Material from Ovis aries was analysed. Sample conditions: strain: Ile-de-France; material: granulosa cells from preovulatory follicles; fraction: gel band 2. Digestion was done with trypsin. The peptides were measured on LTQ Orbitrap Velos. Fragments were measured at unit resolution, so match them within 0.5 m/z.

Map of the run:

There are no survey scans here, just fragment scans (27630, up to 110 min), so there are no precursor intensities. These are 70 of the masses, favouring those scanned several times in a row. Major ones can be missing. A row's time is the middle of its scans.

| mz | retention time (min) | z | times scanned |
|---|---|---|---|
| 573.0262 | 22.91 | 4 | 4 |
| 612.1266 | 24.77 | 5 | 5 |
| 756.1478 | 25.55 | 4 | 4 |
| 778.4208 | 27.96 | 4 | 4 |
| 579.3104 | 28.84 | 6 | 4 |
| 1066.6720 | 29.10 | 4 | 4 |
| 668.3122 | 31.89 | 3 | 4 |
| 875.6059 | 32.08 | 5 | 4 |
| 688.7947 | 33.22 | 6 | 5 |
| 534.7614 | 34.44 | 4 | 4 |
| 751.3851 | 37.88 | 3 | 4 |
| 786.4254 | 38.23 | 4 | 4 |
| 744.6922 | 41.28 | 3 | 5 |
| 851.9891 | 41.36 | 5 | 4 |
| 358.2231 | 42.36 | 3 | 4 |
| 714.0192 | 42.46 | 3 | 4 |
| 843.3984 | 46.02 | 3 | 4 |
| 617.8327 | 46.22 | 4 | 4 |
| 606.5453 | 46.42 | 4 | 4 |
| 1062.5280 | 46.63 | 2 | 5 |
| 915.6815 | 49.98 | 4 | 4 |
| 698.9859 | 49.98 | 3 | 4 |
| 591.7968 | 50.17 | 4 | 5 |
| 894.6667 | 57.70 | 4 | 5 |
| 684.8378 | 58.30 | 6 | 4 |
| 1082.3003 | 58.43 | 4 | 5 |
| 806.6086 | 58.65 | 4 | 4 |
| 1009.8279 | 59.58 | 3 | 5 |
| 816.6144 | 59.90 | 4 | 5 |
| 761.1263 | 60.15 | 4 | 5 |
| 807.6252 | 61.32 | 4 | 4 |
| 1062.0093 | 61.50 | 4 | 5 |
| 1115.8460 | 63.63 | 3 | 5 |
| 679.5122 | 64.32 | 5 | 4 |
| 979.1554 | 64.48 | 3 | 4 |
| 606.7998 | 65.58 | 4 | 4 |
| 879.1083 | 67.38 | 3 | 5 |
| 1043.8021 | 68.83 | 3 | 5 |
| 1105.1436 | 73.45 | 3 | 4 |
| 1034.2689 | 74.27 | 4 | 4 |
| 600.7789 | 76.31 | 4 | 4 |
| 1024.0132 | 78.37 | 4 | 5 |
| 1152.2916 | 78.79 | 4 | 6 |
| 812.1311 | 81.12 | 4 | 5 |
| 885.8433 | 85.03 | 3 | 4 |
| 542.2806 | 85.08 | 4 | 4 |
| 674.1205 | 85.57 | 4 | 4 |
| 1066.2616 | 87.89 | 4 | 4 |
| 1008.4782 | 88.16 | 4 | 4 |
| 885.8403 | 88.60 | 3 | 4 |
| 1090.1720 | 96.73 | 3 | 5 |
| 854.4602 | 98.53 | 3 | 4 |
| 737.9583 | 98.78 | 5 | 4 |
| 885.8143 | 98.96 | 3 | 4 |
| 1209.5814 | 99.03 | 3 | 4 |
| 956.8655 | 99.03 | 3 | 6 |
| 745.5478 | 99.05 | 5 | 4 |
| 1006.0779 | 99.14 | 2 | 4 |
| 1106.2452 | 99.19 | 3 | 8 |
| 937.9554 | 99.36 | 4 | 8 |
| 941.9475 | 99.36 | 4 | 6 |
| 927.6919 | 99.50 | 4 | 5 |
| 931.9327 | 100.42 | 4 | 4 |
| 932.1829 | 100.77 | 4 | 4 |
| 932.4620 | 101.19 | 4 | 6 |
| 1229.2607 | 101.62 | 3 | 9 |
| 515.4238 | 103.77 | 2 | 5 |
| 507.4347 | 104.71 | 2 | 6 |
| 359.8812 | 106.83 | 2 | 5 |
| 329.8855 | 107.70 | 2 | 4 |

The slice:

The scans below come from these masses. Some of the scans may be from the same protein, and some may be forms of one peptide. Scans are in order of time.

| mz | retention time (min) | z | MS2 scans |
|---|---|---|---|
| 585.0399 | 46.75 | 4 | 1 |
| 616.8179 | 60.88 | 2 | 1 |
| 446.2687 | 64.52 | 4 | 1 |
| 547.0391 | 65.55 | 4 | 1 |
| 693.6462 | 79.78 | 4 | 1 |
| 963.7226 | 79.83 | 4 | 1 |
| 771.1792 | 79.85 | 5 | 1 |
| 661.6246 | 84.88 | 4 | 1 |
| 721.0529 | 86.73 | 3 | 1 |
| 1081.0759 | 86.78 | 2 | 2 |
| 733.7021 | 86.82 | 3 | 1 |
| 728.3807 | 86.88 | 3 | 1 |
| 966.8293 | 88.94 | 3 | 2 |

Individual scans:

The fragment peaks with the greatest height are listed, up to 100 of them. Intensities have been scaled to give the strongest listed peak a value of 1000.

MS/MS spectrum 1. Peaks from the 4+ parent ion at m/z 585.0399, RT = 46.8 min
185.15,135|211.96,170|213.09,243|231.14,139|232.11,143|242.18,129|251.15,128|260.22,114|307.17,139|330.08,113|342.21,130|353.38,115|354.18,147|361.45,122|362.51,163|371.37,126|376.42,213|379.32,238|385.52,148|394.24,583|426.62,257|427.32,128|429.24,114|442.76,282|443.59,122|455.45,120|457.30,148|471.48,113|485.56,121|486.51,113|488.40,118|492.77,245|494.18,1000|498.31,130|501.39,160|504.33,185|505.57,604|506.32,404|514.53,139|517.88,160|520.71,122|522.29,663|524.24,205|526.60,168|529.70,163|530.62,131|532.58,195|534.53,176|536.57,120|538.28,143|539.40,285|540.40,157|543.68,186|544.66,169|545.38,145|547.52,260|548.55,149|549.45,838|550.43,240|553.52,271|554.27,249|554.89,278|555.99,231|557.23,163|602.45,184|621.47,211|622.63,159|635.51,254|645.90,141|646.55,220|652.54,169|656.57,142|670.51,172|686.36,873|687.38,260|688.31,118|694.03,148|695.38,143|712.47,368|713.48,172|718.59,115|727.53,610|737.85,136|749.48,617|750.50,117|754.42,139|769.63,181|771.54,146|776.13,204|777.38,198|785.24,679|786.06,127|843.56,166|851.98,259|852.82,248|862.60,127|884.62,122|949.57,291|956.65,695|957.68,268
Peak identities:
307.17	y2 +C[+57.0215]K
394.24	y3 +S
522.29	y4 +Q
749.48	y6 +NI
862.60	y7 +L
949.57	y8 +S
645.90	y11^2 +GFH
727.53	y12^2 +Y
785.24	y13^2 +D
242.18	b2 +IK
379.32	b3 +H
670.51	b6 +FGS
884.62	b8 +VD
851.98	b15^2
504.33	y4-18
750.50	y6 iso1
Likeliest peptide: IKHFGSVDYGFHSLNIQSC[+57.0215]K
Estimated probability: 98%
From: Bactericidal permeability-increasing protein (JEQ12_004631, A0A836CY38)

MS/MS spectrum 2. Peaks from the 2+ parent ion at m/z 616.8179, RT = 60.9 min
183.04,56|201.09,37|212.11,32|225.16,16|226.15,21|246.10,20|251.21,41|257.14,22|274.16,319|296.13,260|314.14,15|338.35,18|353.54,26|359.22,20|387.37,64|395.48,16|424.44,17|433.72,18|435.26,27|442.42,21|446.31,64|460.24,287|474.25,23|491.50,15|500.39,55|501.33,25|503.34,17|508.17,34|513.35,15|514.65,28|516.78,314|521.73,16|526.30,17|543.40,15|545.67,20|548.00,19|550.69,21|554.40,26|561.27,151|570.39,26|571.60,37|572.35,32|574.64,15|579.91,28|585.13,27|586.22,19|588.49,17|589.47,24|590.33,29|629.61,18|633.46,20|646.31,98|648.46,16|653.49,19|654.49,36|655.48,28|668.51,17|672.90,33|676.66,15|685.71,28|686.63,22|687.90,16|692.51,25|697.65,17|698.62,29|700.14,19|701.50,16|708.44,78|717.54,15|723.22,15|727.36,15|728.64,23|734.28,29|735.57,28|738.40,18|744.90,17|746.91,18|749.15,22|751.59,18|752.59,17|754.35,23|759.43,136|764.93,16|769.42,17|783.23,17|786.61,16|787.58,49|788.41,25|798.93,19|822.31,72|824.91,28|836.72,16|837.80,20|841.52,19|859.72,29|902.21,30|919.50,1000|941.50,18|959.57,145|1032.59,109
Peak identities:
274.16	y2 +VR
446.31	y4 +GD
561.27	y5 +D
708.44	y6 +F
822.31	y7 +N
919.50	y8 +P
460.24	y8^2
1032.59	y9 +L
516.78	y9^2
201.09	b2 +VT
787.58	b7
959.57	b9 +GD
257.14	y2-17
183.04	b2-18
296.13	b3-18
654.49	b6-18
759.43	a7
788.41	b7 iso1
Likeliest peptide: VTLPNFDGDVR
Estimated probability: 99%
From: Bactericidal permeability-increasing protein (JEQ12_004631, A0A836CY38)

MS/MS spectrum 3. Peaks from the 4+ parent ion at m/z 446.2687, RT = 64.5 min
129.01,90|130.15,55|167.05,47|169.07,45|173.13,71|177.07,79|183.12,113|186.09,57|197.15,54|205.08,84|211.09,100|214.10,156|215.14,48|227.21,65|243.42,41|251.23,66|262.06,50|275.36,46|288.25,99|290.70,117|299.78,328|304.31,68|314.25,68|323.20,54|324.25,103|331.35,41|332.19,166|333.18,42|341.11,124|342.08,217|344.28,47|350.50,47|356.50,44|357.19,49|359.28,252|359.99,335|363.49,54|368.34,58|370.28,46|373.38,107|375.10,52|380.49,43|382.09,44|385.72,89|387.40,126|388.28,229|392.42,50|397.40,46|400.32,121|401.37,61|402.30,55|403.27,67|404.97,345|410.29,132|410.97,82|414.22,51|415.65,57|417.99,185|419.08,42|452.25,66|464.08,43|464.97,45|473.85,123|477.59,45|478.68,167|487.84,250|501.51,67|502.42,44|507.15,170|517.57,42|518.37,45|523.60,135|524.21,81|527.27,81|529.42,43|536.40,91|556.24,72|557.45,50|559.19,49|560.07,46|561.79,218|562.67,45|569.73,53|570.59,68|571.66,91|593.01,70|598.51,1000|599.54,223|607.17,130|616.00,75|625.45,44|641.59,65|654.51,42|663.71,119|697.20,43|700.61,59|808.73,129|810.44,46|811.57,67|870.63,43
Peak identities:
275.36	y2 +KK
388.28	y3 +L
501.51	y4 +L
598.51	y5 +P
299.78	y5^2
808.73	y7 +PL
507.15	y9^2 +GF
571.66	y10^2 +E
607.17	y11^2 +A
663.71	y12^2 +L
214.10	b2 +VN
385.72	b7^2
487.84	b9^2 +GF
536.40	b10^2 +P
527.27	b10-18^2
404.97	y7^2 or y11^3
478.68	y8^2 or b9-18^2
599.54	y5 iso1
Likeliest peptide: VNDKLAEGFPLPLLKK
Estimated probability: 99%
From: Bactericidal permeability-increasing protein (JEQ12_004631, A0A836CY38)

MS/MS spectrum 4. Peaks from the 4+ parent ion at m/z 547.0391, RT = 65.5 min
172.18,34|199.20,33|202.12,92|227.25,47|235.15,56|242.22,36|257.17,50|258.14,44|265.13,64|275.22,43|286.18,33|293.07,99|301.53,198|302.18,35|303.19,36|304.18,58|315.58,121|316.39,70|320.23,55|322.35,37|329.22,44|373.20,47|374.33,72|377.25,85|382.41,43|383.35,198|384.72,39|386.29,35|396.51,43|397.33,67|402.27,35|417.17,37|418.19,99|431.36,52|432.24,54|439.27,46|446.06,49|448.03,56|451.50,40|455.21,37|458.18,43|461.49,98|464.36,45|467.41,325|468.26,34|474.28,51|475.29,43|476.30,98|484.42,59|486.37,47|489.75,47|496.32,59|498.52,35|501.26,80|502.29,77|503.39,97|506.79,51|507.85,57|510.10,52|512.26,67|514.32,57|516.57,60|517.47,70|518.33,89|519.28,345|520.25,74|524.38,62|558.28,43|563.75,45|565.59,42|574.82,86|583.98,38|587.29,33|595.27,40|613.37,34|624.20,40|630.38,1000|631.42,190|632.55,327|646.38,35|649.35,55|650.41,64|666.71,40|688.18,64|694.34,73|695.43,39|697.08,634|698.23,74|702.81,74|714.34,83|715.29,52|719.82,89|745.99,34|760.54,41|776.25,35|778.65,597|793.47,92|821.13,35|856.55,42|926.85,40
Peak identities:
275.22	y2 +KK
517.47	y4 +LE
518.33	y8^2
574.82	y9^2 +L
632.55	y10^2 +D
320.23	b2 +YR
377.25	b3 +G
474.28	b4 +P
519.28	b9^2
386.29	y3-18
302.18	b2-18
503.39	a5
315.58	b6^2 or y5^2
630.38	b6 or y5
697.08	y11^2 or b12^2
778.65	y12^2 or b13^2
793.47	b7 or y6
Likeliest peptide: YRGPGVYEDLQNYILEKK
Estimated probability: 99%
From: Thioredoxin domain-containing protein (JEQ12_004067, A0A835ZW08)

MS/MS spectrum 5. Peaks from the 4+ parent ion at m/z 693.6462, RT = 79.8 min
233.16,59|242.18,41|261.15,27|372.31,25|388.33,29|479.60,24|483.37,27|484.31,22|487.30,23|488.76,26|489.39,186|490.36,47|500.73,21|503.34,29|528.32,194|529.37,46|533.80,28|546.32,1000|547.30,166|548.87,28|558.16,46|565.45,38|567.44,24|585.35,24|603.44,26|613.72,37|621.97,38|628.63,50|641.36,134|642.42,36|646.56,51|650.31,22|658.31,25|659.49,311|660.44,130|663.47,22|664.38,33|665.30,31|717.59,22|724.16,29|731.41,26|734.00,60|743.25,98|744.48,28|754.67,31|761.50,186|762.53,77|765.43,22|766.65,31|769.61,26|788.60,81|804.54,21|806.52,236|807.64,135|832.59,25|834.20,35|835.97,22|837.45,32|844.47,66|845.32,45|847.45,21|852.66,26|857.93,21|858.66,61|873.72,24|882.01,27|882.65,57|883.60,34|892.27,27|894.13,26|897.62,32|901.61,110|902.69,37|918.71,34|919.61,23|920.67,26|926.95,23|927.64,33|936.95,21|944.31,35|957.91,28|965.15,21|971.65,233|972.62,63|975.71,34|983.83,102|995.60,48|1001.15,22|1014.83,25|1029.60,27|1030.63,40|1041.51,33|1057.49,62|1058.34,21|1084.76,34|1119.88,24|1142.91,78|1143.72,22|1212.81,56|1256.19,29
Peak identities:
388.33	y3 +NVR
489.39	y4 +T
546.32	y5 +G
659.49	y6 +L
806.52	y7 +F
483.37	b4
761.50	b6 +YD
971.65	b8 +PI
1084.76	b9 +L
1212.81	b10 +Q
663.47	b11^2 +I
983.83	b16^2
743.25	b18^3 +FL
528.32	y5-18
641.36	y6-18
788.60	y7-18
490.36	y4 iso1
547.30	y5 iso1
660.44	y6 iso1
762.53	b6 iso1
807.64	y7 iso1
972.62	b8 iso1
Likeliest peptide: KIQLYDPILQIHKDFLFLGTNVR
Estimated probability: 99%
From: Bactericidal permeability-increasing protein (JEQ12_004631, A0A836CY38)

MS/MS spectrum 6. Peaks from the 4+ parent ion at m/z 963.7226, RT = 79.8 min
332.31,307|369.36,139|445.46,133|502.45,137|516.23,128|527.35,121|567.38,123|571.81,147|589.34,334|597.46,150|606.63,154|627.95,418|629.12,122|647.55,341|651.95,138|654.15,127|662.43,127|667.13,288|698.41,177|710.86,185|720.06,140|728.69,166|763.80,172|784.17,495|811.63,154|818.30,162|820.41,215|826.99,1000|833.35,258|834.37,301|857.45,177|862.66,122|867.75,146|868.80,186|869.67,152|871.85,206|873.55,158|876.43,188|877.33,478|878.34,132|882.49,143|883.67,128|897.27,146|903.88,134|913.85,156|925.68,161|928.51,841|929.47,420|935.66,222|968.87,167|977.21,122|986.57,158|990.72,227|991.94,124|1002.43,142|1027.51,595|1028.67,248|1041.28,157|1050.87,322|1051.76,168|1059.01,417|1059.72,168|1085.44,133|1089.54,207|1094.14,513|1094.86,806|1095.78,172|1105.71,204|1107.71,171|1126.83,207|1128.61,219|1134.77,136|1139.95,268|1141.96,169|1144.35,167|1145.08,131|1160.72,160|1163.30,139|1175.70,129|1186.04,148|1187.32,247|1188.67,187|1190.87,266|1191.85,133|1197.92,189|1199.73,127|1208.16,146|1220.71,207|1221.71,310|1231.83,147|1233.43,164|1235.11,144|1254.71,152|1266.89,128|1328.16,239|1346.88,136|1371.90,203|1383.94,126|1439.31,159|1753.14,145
Peak identities:
332.31	y3 +GQK
445.46	y4 +I
928.51	y10
1027.51	y11 +V
1190.87	y12 +Y
728.69	y14^2 +QH
1753.14	y17 +PEA
877.33	y17^2
1059.01	y20^2 +SEF
1094.14	y21^2 +A
1002.43	b8
1254.71	b10 +HD
627.95	b10^2
720.06	b12^2 +IA
784.17	b13^2 +Q
977.21	b17^2
1050.87	b18^2 +F
929.47	y10 iso1
1028.67	y11 iso1
1191.85	y12 iso1
Likeliest peptide: FFSDKETFHDIAQVASEFPEAQHYVGGNAALIGQK
Estimated probability: 99%
From: ADP dependent glucokinase (ADPGK, A0AC11B223)

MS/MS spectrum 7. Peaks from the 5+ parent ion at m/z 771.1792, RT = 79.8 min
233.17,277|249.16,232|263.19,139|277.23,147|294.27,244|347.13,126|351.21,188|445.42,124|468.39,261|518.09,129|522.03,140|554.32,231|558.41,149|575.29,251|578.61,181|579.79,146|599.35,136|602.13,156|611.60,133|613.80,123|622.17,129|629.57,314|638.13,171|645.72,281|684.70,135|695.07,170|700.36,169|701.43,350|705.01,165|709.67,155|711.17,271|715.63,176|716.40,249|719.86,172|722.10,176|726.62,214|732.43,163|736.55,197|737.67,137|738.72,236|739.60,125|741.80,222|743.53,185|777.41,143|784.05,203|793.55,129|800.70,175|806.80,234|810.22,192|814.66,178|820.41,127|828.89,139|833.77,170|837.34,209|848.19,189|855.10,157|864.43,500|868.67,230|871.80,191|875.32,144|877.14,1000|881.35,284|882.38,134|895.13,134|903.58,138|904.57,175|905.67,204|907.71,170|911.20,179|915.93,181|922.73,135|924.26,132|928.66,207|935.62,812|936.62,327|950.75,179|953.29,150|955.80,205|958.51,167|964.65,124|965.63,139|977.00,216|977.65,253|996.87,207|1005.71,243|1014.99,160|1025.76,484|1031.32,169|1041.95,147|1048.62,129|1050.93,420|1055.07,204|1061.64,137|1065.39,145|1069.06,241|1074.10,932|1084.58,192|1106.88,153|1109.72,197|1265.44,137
The same neutral mass as scan 6, in a different charge state and at about the same time. The peaks in common include that scan's b13^2, b17^2, b18^2, y4, y10 and y17^2.
Peak identities:
445.42	y4
558.41	y5 +L
629.57	y6 +A
700.36	y7 +A
814.66	y8 +N
928.66	y10 +GG
877.14	y17^2
950.75	y18^2 +F
1014.99	y19^2 +E
784.05	b13^2
977.00	b17^2
1050.93	b18^2 +F
837.34	b7-18
Likeliest peptide: FFSDKETFHDIAQVASEFPEAQHYVGGNAALIGQK
Estimated probability: 99%
From: ADP dependent glucokinase (ADPGK, A0AC11B223)

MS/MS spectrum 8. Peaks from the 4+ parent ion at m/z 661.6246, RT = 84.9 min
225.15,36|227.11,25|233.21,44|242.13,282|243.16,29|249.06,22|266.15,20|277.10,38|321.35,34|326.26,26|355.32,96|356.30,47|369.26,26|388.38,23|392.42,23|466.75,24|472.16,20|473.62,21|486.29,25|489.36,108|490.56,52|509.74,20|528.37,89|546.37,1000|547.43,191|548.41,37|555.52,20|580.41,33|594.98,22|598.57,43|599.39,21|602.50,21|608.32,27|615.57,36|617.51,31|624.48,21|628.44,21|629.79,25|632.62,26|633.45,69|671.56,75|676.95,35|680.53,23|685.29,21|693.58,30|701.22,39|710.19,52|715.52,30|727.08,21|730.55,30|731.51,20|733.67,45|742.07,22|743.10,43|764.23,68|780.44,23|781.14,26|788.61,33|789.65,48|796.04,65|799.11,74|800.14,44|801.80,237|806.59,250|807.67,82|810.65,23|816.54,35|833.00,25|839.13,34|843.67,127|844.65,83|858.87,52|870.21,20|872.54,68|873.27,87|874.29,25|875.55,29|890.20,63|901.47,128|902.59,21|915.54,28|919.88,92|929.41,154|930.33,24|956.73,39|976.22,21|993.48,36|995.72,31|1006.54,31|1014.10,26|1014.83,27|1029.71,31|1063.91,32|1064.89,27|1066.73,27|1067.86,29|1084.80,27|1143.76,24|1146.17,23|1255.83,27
Relative to scan 5, this peptide measures about 128.09 Da lighter. The peaks in common include that scan's y3, y4, y5 and y7. Shifted by that mass, divided by the ion's charge: that scan's b4 to 355.32 (b3 here), b6 to 633.45 (b5 here), b8 to 843.67 (b7 here), b9 to 956.73 (b8 here), b16^2 to 919.88 (b15^2 here).
Peak identities:
388.38	y3 +NVR
489.36	y4 +T
546.37	y5 +G
806.59	y7 +FL
901.47	y15^2
801.80	y20^3
242.13	b2 +IQ
355.32	b3 +L
633.45	b5 +YD
730.55	b6 +P
843.67	b7 +I
956.73	b8 +L
919.88	b15^2
528.37	y5-18
547.43	y5 iso1
807.67	y7 iso1
Likeliest peptide: IQLYDPILQIHKDFLFLGTNVR
Estimated probability: 99%
From: Bactericidal permeability-increasing protein (JEQ12_004631, A0A836CY38)

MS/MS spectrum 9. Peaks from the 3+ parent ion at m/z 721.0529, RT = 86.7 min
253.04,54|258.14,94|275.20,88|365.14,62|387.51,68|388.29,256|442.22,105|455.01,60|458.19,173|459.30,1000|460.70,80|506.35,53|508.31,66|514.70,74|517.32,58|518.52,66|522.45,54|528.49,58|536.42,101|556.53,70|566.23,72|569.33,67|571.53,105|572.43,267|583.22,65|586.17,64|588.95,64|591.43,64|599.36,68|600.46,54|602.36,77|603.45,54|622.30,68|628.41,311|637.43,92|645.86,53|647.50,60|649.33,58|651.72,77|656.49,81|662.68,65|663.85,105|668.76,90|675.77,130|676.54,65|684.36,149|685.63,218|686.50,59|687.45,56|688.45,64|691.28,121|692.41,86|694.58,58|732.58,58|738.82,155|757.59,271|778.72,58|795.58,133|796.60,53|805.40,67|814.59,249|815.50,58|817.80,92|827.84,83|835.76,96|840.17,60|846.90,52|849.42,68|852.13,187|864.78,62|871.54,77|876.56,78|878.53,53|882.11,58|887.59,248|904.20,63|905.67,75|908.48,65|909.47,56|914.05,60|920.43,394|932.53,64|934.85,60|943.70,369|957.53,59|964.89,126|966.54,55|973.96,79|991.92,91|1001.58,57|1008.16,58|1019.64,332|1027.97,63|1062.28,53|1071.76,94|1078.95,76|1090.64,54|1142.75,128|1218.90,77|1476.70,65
Peak identities:
275.20	y2 +QK
388.29	y3 +L
459.30	y4 +A
572.43	y5 +L
685.63	y6 +L
814.59	y7 +E
943.70	y8 +E
1071.76	y9 +Q
536.42	y9^2
1142.75	y10 +A
458.19	b4
628.41	b6 +GL
757.59	b7 +E
920.43	b8 +Y
1019.64	b9 +V
1090.64	b10 +A
1476.70	b13 +QEE
738.82	b13^2
795.58	b14^2 +L
852.13	b15^2 +L
887.59	b16^2 +A
1008.16	b18^2 +LQ
442.22	y4-17
1001.58	b9-18
258.14	y2-17 or b5^2
686.50	y6 iso1
815.50	y7 iso1
Likeliest peptide: ITDQGLEYVAQEELLALQK
Estimated probability: 99%
From: a variant or close relative of Bactericidal permeability-increasing protein (JEQ12_004631, A0A836CY38)

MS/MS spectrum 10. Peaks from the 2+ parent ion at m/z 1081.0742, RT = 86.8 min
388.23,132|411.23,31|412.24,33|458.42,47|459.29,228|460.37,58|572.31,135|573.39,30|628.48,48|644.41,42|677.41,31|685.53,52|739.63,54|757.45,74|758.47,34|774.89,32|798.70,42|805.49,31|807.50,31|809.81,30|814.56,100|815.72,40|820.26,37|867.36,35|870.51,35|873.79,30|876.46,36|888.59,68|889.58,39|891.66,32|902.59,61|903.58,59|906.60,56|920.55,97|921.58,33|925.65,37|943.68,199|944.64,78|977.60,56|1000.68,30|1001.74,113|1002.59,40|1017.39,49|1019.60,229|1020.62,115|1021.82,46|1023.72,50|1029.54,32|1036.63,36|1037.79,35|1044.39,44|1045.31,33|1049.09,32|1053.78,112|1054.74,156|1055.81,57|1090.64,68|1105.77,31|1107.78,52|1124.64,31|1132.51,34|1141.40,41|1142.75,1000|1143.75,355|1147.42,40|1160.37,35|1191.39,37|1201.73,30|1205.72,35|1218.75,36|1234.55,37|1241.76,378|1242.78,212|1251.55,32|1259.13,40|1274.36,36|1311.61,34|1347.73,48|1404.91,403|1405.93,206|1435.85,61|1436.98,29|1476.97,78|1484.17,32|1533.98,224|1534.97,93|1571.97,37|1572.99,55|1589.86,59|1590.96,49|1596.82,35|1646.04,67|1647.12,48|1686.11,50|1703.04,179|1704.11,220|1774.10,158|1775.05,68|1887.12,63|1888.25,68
The same neutral mass as scan 9, at another charge and at about the same time. The peaks in common include that scan's b10, b13, y3, y4, y6, y7, y8 and y10.
Peak identities:
388.23	y3 +LQK
459.29	y4 +A
685.53	y6 +LL
814.56	y7 +E
943.68	y8 +E
1142.75	y10 +AQ
1241.76	y11 +V
1404.91	y12 +Y
1533.98	y13 +E
1704.11	y15 +GL
458.42	b4
628.48	b6 +GL
757.45	b7 +E
920.55	b8 +Y
1019.60	b9 +V
1090.64	b10 +A
1218.75	b11 +Q
1347.73	b12 +E
1476.97	b13 +E
1589.86	b14 +L
1703.04	b15 +L
1774.10	b16 +A
1887.12	b17 +L
925.65	y8-18
1053.78	y9-18
1054.74	y9-17
1124.64	y10-18
902.59	b8-18
1001.74	b9-18
1201.73	b11-17
1571.97	b14-18
1572.99	b14-17
572.31	y5 or y10^2
460.37	y4 iso1
758.47	b7 iso1
815.72	y7 iso1
921.58	b8 iso1
944.64	y8 iso1
1020.62	b9 iso1
1055.81	y9-17 iso1
1143.75	y10 iso1
1242.78	y11 iso1
1405.93	y12 iso1
1534.97	y13 iso1
1590.96	b14 iso1
1775.05	b16 iso1
1888.25	b17 iso1
Likeliest peptide: ITDQGLEYVAQEELLALQK
Estimated probability: 99%
From: a variant or close relative of Bactericidal permeability-increasing protein (JEQ12_004631, A0A836CY38)

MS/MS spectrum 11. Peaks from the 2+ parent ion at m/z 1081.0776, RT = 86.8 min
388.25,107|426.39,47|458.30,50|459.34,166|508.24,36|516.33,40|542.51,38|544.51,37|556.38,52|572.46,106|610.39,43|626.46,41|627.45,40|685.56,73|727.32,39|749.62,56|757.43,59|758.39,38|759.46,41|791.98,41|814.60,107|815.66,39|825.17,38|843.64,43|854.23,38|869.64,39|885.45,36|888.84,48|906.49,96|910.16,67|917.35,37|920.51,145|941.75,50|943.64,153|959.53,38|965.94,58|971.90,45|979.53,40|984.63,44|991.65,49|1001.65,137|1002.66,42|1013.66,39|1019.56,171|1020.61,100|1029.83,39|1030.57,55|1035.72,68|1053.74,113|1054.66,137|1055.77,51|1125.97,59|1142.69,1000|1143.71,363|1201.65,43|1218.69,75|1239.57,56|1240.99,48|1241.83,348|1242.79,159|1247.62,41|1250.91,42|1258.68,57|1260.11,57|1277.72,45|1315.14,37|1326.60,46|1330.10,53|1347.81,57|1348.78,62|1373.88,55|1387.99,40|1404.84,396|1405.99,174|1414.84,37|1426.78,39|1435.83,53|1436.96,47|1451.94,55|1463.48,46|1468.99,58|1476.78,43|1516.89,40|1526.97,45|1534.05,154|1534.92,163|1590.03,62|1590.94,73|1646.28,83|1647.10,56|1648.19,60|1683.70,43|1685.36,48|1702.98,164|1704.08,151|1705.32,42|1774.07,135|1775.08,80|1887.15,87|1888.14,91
The same neutral mass as scan 9, at another charge and at about the same time. Shared peaks include that scan's b13, y3, y4, y5, y6, y7, y8 and y10.
Peak identities:
388.25	y3 +LQK
459.34	y4 +A
572.46	y5 +L
685.56	y6 +L
814.60	y7 +E
943.64	y8 +E
1142.69	y10 +AQ
1241.83	y11 +V
1404.84	y12 +Y
1534.05	y13 +E
458.30	b4
757.43	b7 +GLE
920.51	b8 +Y
1019.56	b9 +V
1218.69	b11 +AQ
1347.81	b12 +E
1476.78	b13 +E
1702.98	b15 +LL
1774.07	b16 +A
1887.15	b17 +L
1053.74	y9-18
1054.66	y9-17
1516.89	y13-17
610.39	b6-18
1001.65	b9-18
1201.65	b11-17
758.39	b7 iso1
815.66	y7 iso1
1020.61	b9 iso1
1055.77	y9-17 iso1
1143.71	y10 iso1
1242.79	y11 iso1
1405.99	y12 iso1
1534.92	y13 iso1
1775.08	b16 iso1
1888.14	b17 iso1
Likeliest peptide: ITDQGLEYVAQEELLALQK
Estimated probability: 99%
From: a variant or close relative of Bactericidal permeability-increasing protein (JEQ12_004631, A0A836CY38)

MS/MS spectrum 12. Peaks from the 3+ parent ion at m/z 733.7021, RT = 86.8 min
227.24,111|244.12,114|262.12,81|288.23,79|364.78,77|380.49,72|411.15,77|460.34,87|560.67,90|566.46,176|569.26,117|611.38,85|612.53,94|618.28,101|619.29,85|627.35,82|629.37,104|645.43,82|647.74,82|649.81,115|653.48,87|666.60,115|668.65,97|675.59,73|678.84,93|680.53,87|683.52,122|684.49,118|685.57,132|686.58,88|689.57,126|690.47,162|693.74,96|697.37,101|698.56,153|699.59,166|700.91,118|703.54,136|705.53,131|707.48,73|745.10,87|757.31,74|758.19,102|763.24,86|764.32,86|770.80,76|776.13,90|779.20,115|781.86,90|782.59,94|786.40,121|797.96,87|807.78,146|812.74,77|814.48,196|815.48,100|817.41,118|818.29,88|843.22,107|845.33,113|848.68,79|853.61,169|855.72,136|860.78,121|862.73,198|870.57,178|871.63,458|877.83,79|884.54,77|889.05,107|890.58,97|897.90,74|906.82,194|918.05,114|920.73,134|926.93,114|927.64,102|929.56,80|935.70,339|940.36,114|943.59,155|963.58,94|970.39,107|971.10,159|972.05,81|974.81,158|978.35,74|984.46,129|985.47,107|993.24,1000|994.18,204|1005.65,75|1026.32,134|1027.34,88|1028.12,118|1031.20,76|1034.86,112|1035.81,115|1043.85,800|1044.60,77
Peak identities: none made
Likeliest peptide: unknown

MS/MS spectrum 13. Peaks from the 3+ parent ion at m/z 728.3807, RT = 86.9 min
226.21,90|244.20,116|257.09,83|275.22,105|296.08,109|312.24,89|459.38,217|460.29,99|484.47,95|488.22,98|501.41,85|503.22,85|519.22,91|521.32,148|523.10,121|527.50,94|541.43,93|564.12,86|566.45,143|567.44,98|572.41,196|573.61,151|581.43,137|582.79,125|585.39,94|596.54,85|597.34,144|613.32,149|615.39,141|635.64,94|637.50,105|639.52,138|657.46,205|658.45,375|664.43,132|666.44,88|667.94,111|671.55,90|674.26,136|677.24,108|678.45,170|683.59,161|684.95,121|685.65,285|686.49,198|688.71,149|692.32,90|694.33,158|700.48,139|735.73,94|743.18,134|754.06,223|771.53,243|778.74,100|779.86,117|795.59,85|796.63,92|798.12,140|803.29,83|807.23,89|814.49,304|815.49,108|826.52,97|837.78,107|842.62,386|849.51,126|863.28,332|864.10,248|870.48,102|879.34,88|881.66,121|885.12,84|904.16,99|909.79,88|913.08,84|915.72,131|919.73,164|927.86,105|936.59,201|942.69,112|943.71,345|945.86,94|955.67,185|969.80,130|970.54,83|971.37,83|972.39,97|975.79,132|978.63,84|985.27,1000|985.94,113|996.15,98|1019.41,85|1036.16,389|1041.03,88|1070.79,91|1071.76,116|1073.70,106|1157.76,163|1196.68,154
Compared with scan 11, the neutral mass is about 21.98 Da heavier. Recurring here: scan 11's y4, y5, y7 and y8.
Peak identities:
275.22	y2 +QK
459.38	y4 +AL
572.41	y5 +L
814.49	y7 +EL
943.71	y8 +E
1071.76	y9 +Q
778.74	y13^2
927.86	y16^2 +QGL
985.27	y17^2 +D
521.32	b9^2
863.28	b15^2
312.24	b3-18
685.65	y6 or b12^2
815.49	y7 iso1
Likeliest peptide: ITDQGLEYVAQEELLALQK with a sodium ion in place of a proton (+21.982 Da) (unlocalised)
Estimated probability: 90%
From: a variant or close relative of Bactericidal permeability-increasing protein (JEQ12_004631, A0A836CY38)

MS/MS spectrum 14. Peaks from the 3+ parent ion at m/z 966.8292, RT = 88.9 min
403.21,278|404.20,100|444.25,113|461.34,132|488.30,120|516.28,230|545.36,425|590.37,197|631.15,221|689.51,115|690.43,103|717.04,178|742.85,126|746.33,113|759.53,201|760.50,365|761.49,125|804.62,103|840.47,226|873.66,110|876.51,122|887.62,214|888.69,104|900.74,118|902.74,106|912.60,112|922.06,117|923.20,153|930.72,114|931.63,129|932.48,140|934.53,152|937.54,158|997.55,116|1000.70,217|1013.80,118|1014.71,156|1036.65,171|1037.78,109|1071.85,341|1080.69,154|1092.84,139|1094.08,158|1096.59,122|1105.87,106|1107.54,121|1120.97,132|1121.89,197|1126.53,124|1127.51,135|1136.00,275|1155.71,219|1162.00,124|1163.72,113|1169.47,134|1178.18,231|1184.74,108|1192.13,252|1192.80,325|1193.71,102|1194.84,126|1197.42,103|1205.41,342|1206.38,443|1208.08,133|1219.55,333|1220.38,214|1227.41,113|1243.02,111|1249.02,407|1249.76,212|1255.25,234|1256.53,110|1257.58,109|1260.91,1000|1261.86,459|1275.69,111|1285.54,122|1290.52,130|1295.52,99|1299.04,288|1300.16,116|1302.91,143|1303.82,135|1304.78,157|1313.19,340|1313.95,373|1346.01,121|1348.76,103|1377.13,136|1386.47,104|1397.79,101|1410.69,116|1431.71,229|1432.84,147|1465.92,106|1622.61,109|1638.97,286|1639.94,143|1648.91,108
Peak identities:
545.36	y5
759.53	y7 +TL
887.62	y8 +Q
1000.70	y9 +L
1163.72	y10 +Y
1260.91	y11 +P
1071.85	y19^2
1192.13	y21^2 +IQ
1249.02	y22^2 +I
1313.19	y23^2 +E
403.21	b3 +IC[+57.0215]E
516.28	b4 +I
1275.69	b22^2
488.30	a4
404.20	b3 iso1
888.69	y8 iso1
1261.86	y11 iso1
Likeliest peptide: IC[+57.0215]EIIQDSVTSELQPYLQTLPVTTK with a sodium ion in place of a proton (+21.982 Da); the site is not settled
Estimated probability: 90%
From: Bactericidal permeability-increasing protein (JEQ12_004631, A0A836CY38)

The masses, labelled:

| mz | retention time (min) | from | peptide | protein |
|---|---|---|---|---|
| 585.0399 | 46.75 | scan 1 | IKHFGSVDYGFHSLNIQSC[+57.0215]K | Bactericidal permeability-increasing protein (A0A836CY38) |
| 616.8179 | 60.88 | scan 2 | VTLPNFDGDVR | Bactericidal permeability-increasing protein (A0A836CY38) |
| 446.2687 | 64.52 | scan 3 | VNDKLAEGFPLPLLKK | Bactericidal permeability-increasing protein (A0A836CY38) |
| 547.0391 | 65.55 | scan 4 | YRGPGVYEDLQNYILEKK | Thioredoxin domain-containing protein (A0A835ZW08) |
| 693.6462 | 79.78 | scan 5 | KIQLYDPILQIHKDFLFLGTNVR | Bactericidal permeability-increasing protein (A0A836CY38) |
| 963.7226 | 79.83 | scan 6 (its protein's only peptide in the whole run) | FFSDKETFHDIAQVASEFPEAQHYVGGNAALIGQK | ADPGK (rests on one peptide) |
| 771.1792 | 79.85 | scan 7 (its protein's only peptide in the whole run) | FFSDKETFHDIAQVASEFPEAQHYVGGNAALIGQK | ADPGK (rests on one peptide) |
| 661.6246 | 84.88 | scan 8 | IQLYDPILQIHKDFLFLGTNVR | Bactericidal permeability-increasing protein (A0A836CY38) |
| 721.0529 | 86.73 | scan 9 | ITDQGLEYVAQEELLALQK | a variant or close relative of Bactericidal permeability-increasing protein (A0A836CY38) |
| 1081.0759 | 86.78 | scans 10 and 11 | ITDQGLEYVAQEELLALQK | a variant or close relative of Bactericidal permeability-increasing protein (A0A836CY38) |
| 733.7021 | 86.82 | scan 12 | no label | - |
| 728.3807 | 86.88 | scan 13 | ITDQGLEYVAQEELLALQK plus a sodium ion in place of a proton (+21.982 Da), site not determined | a variant or close relative of Bactericidal permeability-increasing protein (A0A836CY38) |
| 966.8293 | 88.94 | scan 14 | IC[+57.0215]EIIQDSVTSELQPYLQTLPVTTK with a sodium ion in place of a proton (+21.982 Da); the site is not settled | Bactericidal permeability-increasing protein (A0A836CY38) |

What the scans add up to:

- Scans 1, 2, 3, 5, 8, 9, 10, 11, 13 and 14: 7 peptides of Bactericidal permeability-increasing protein (JEQ12_004631, A0A836CY38) or of its close relatives.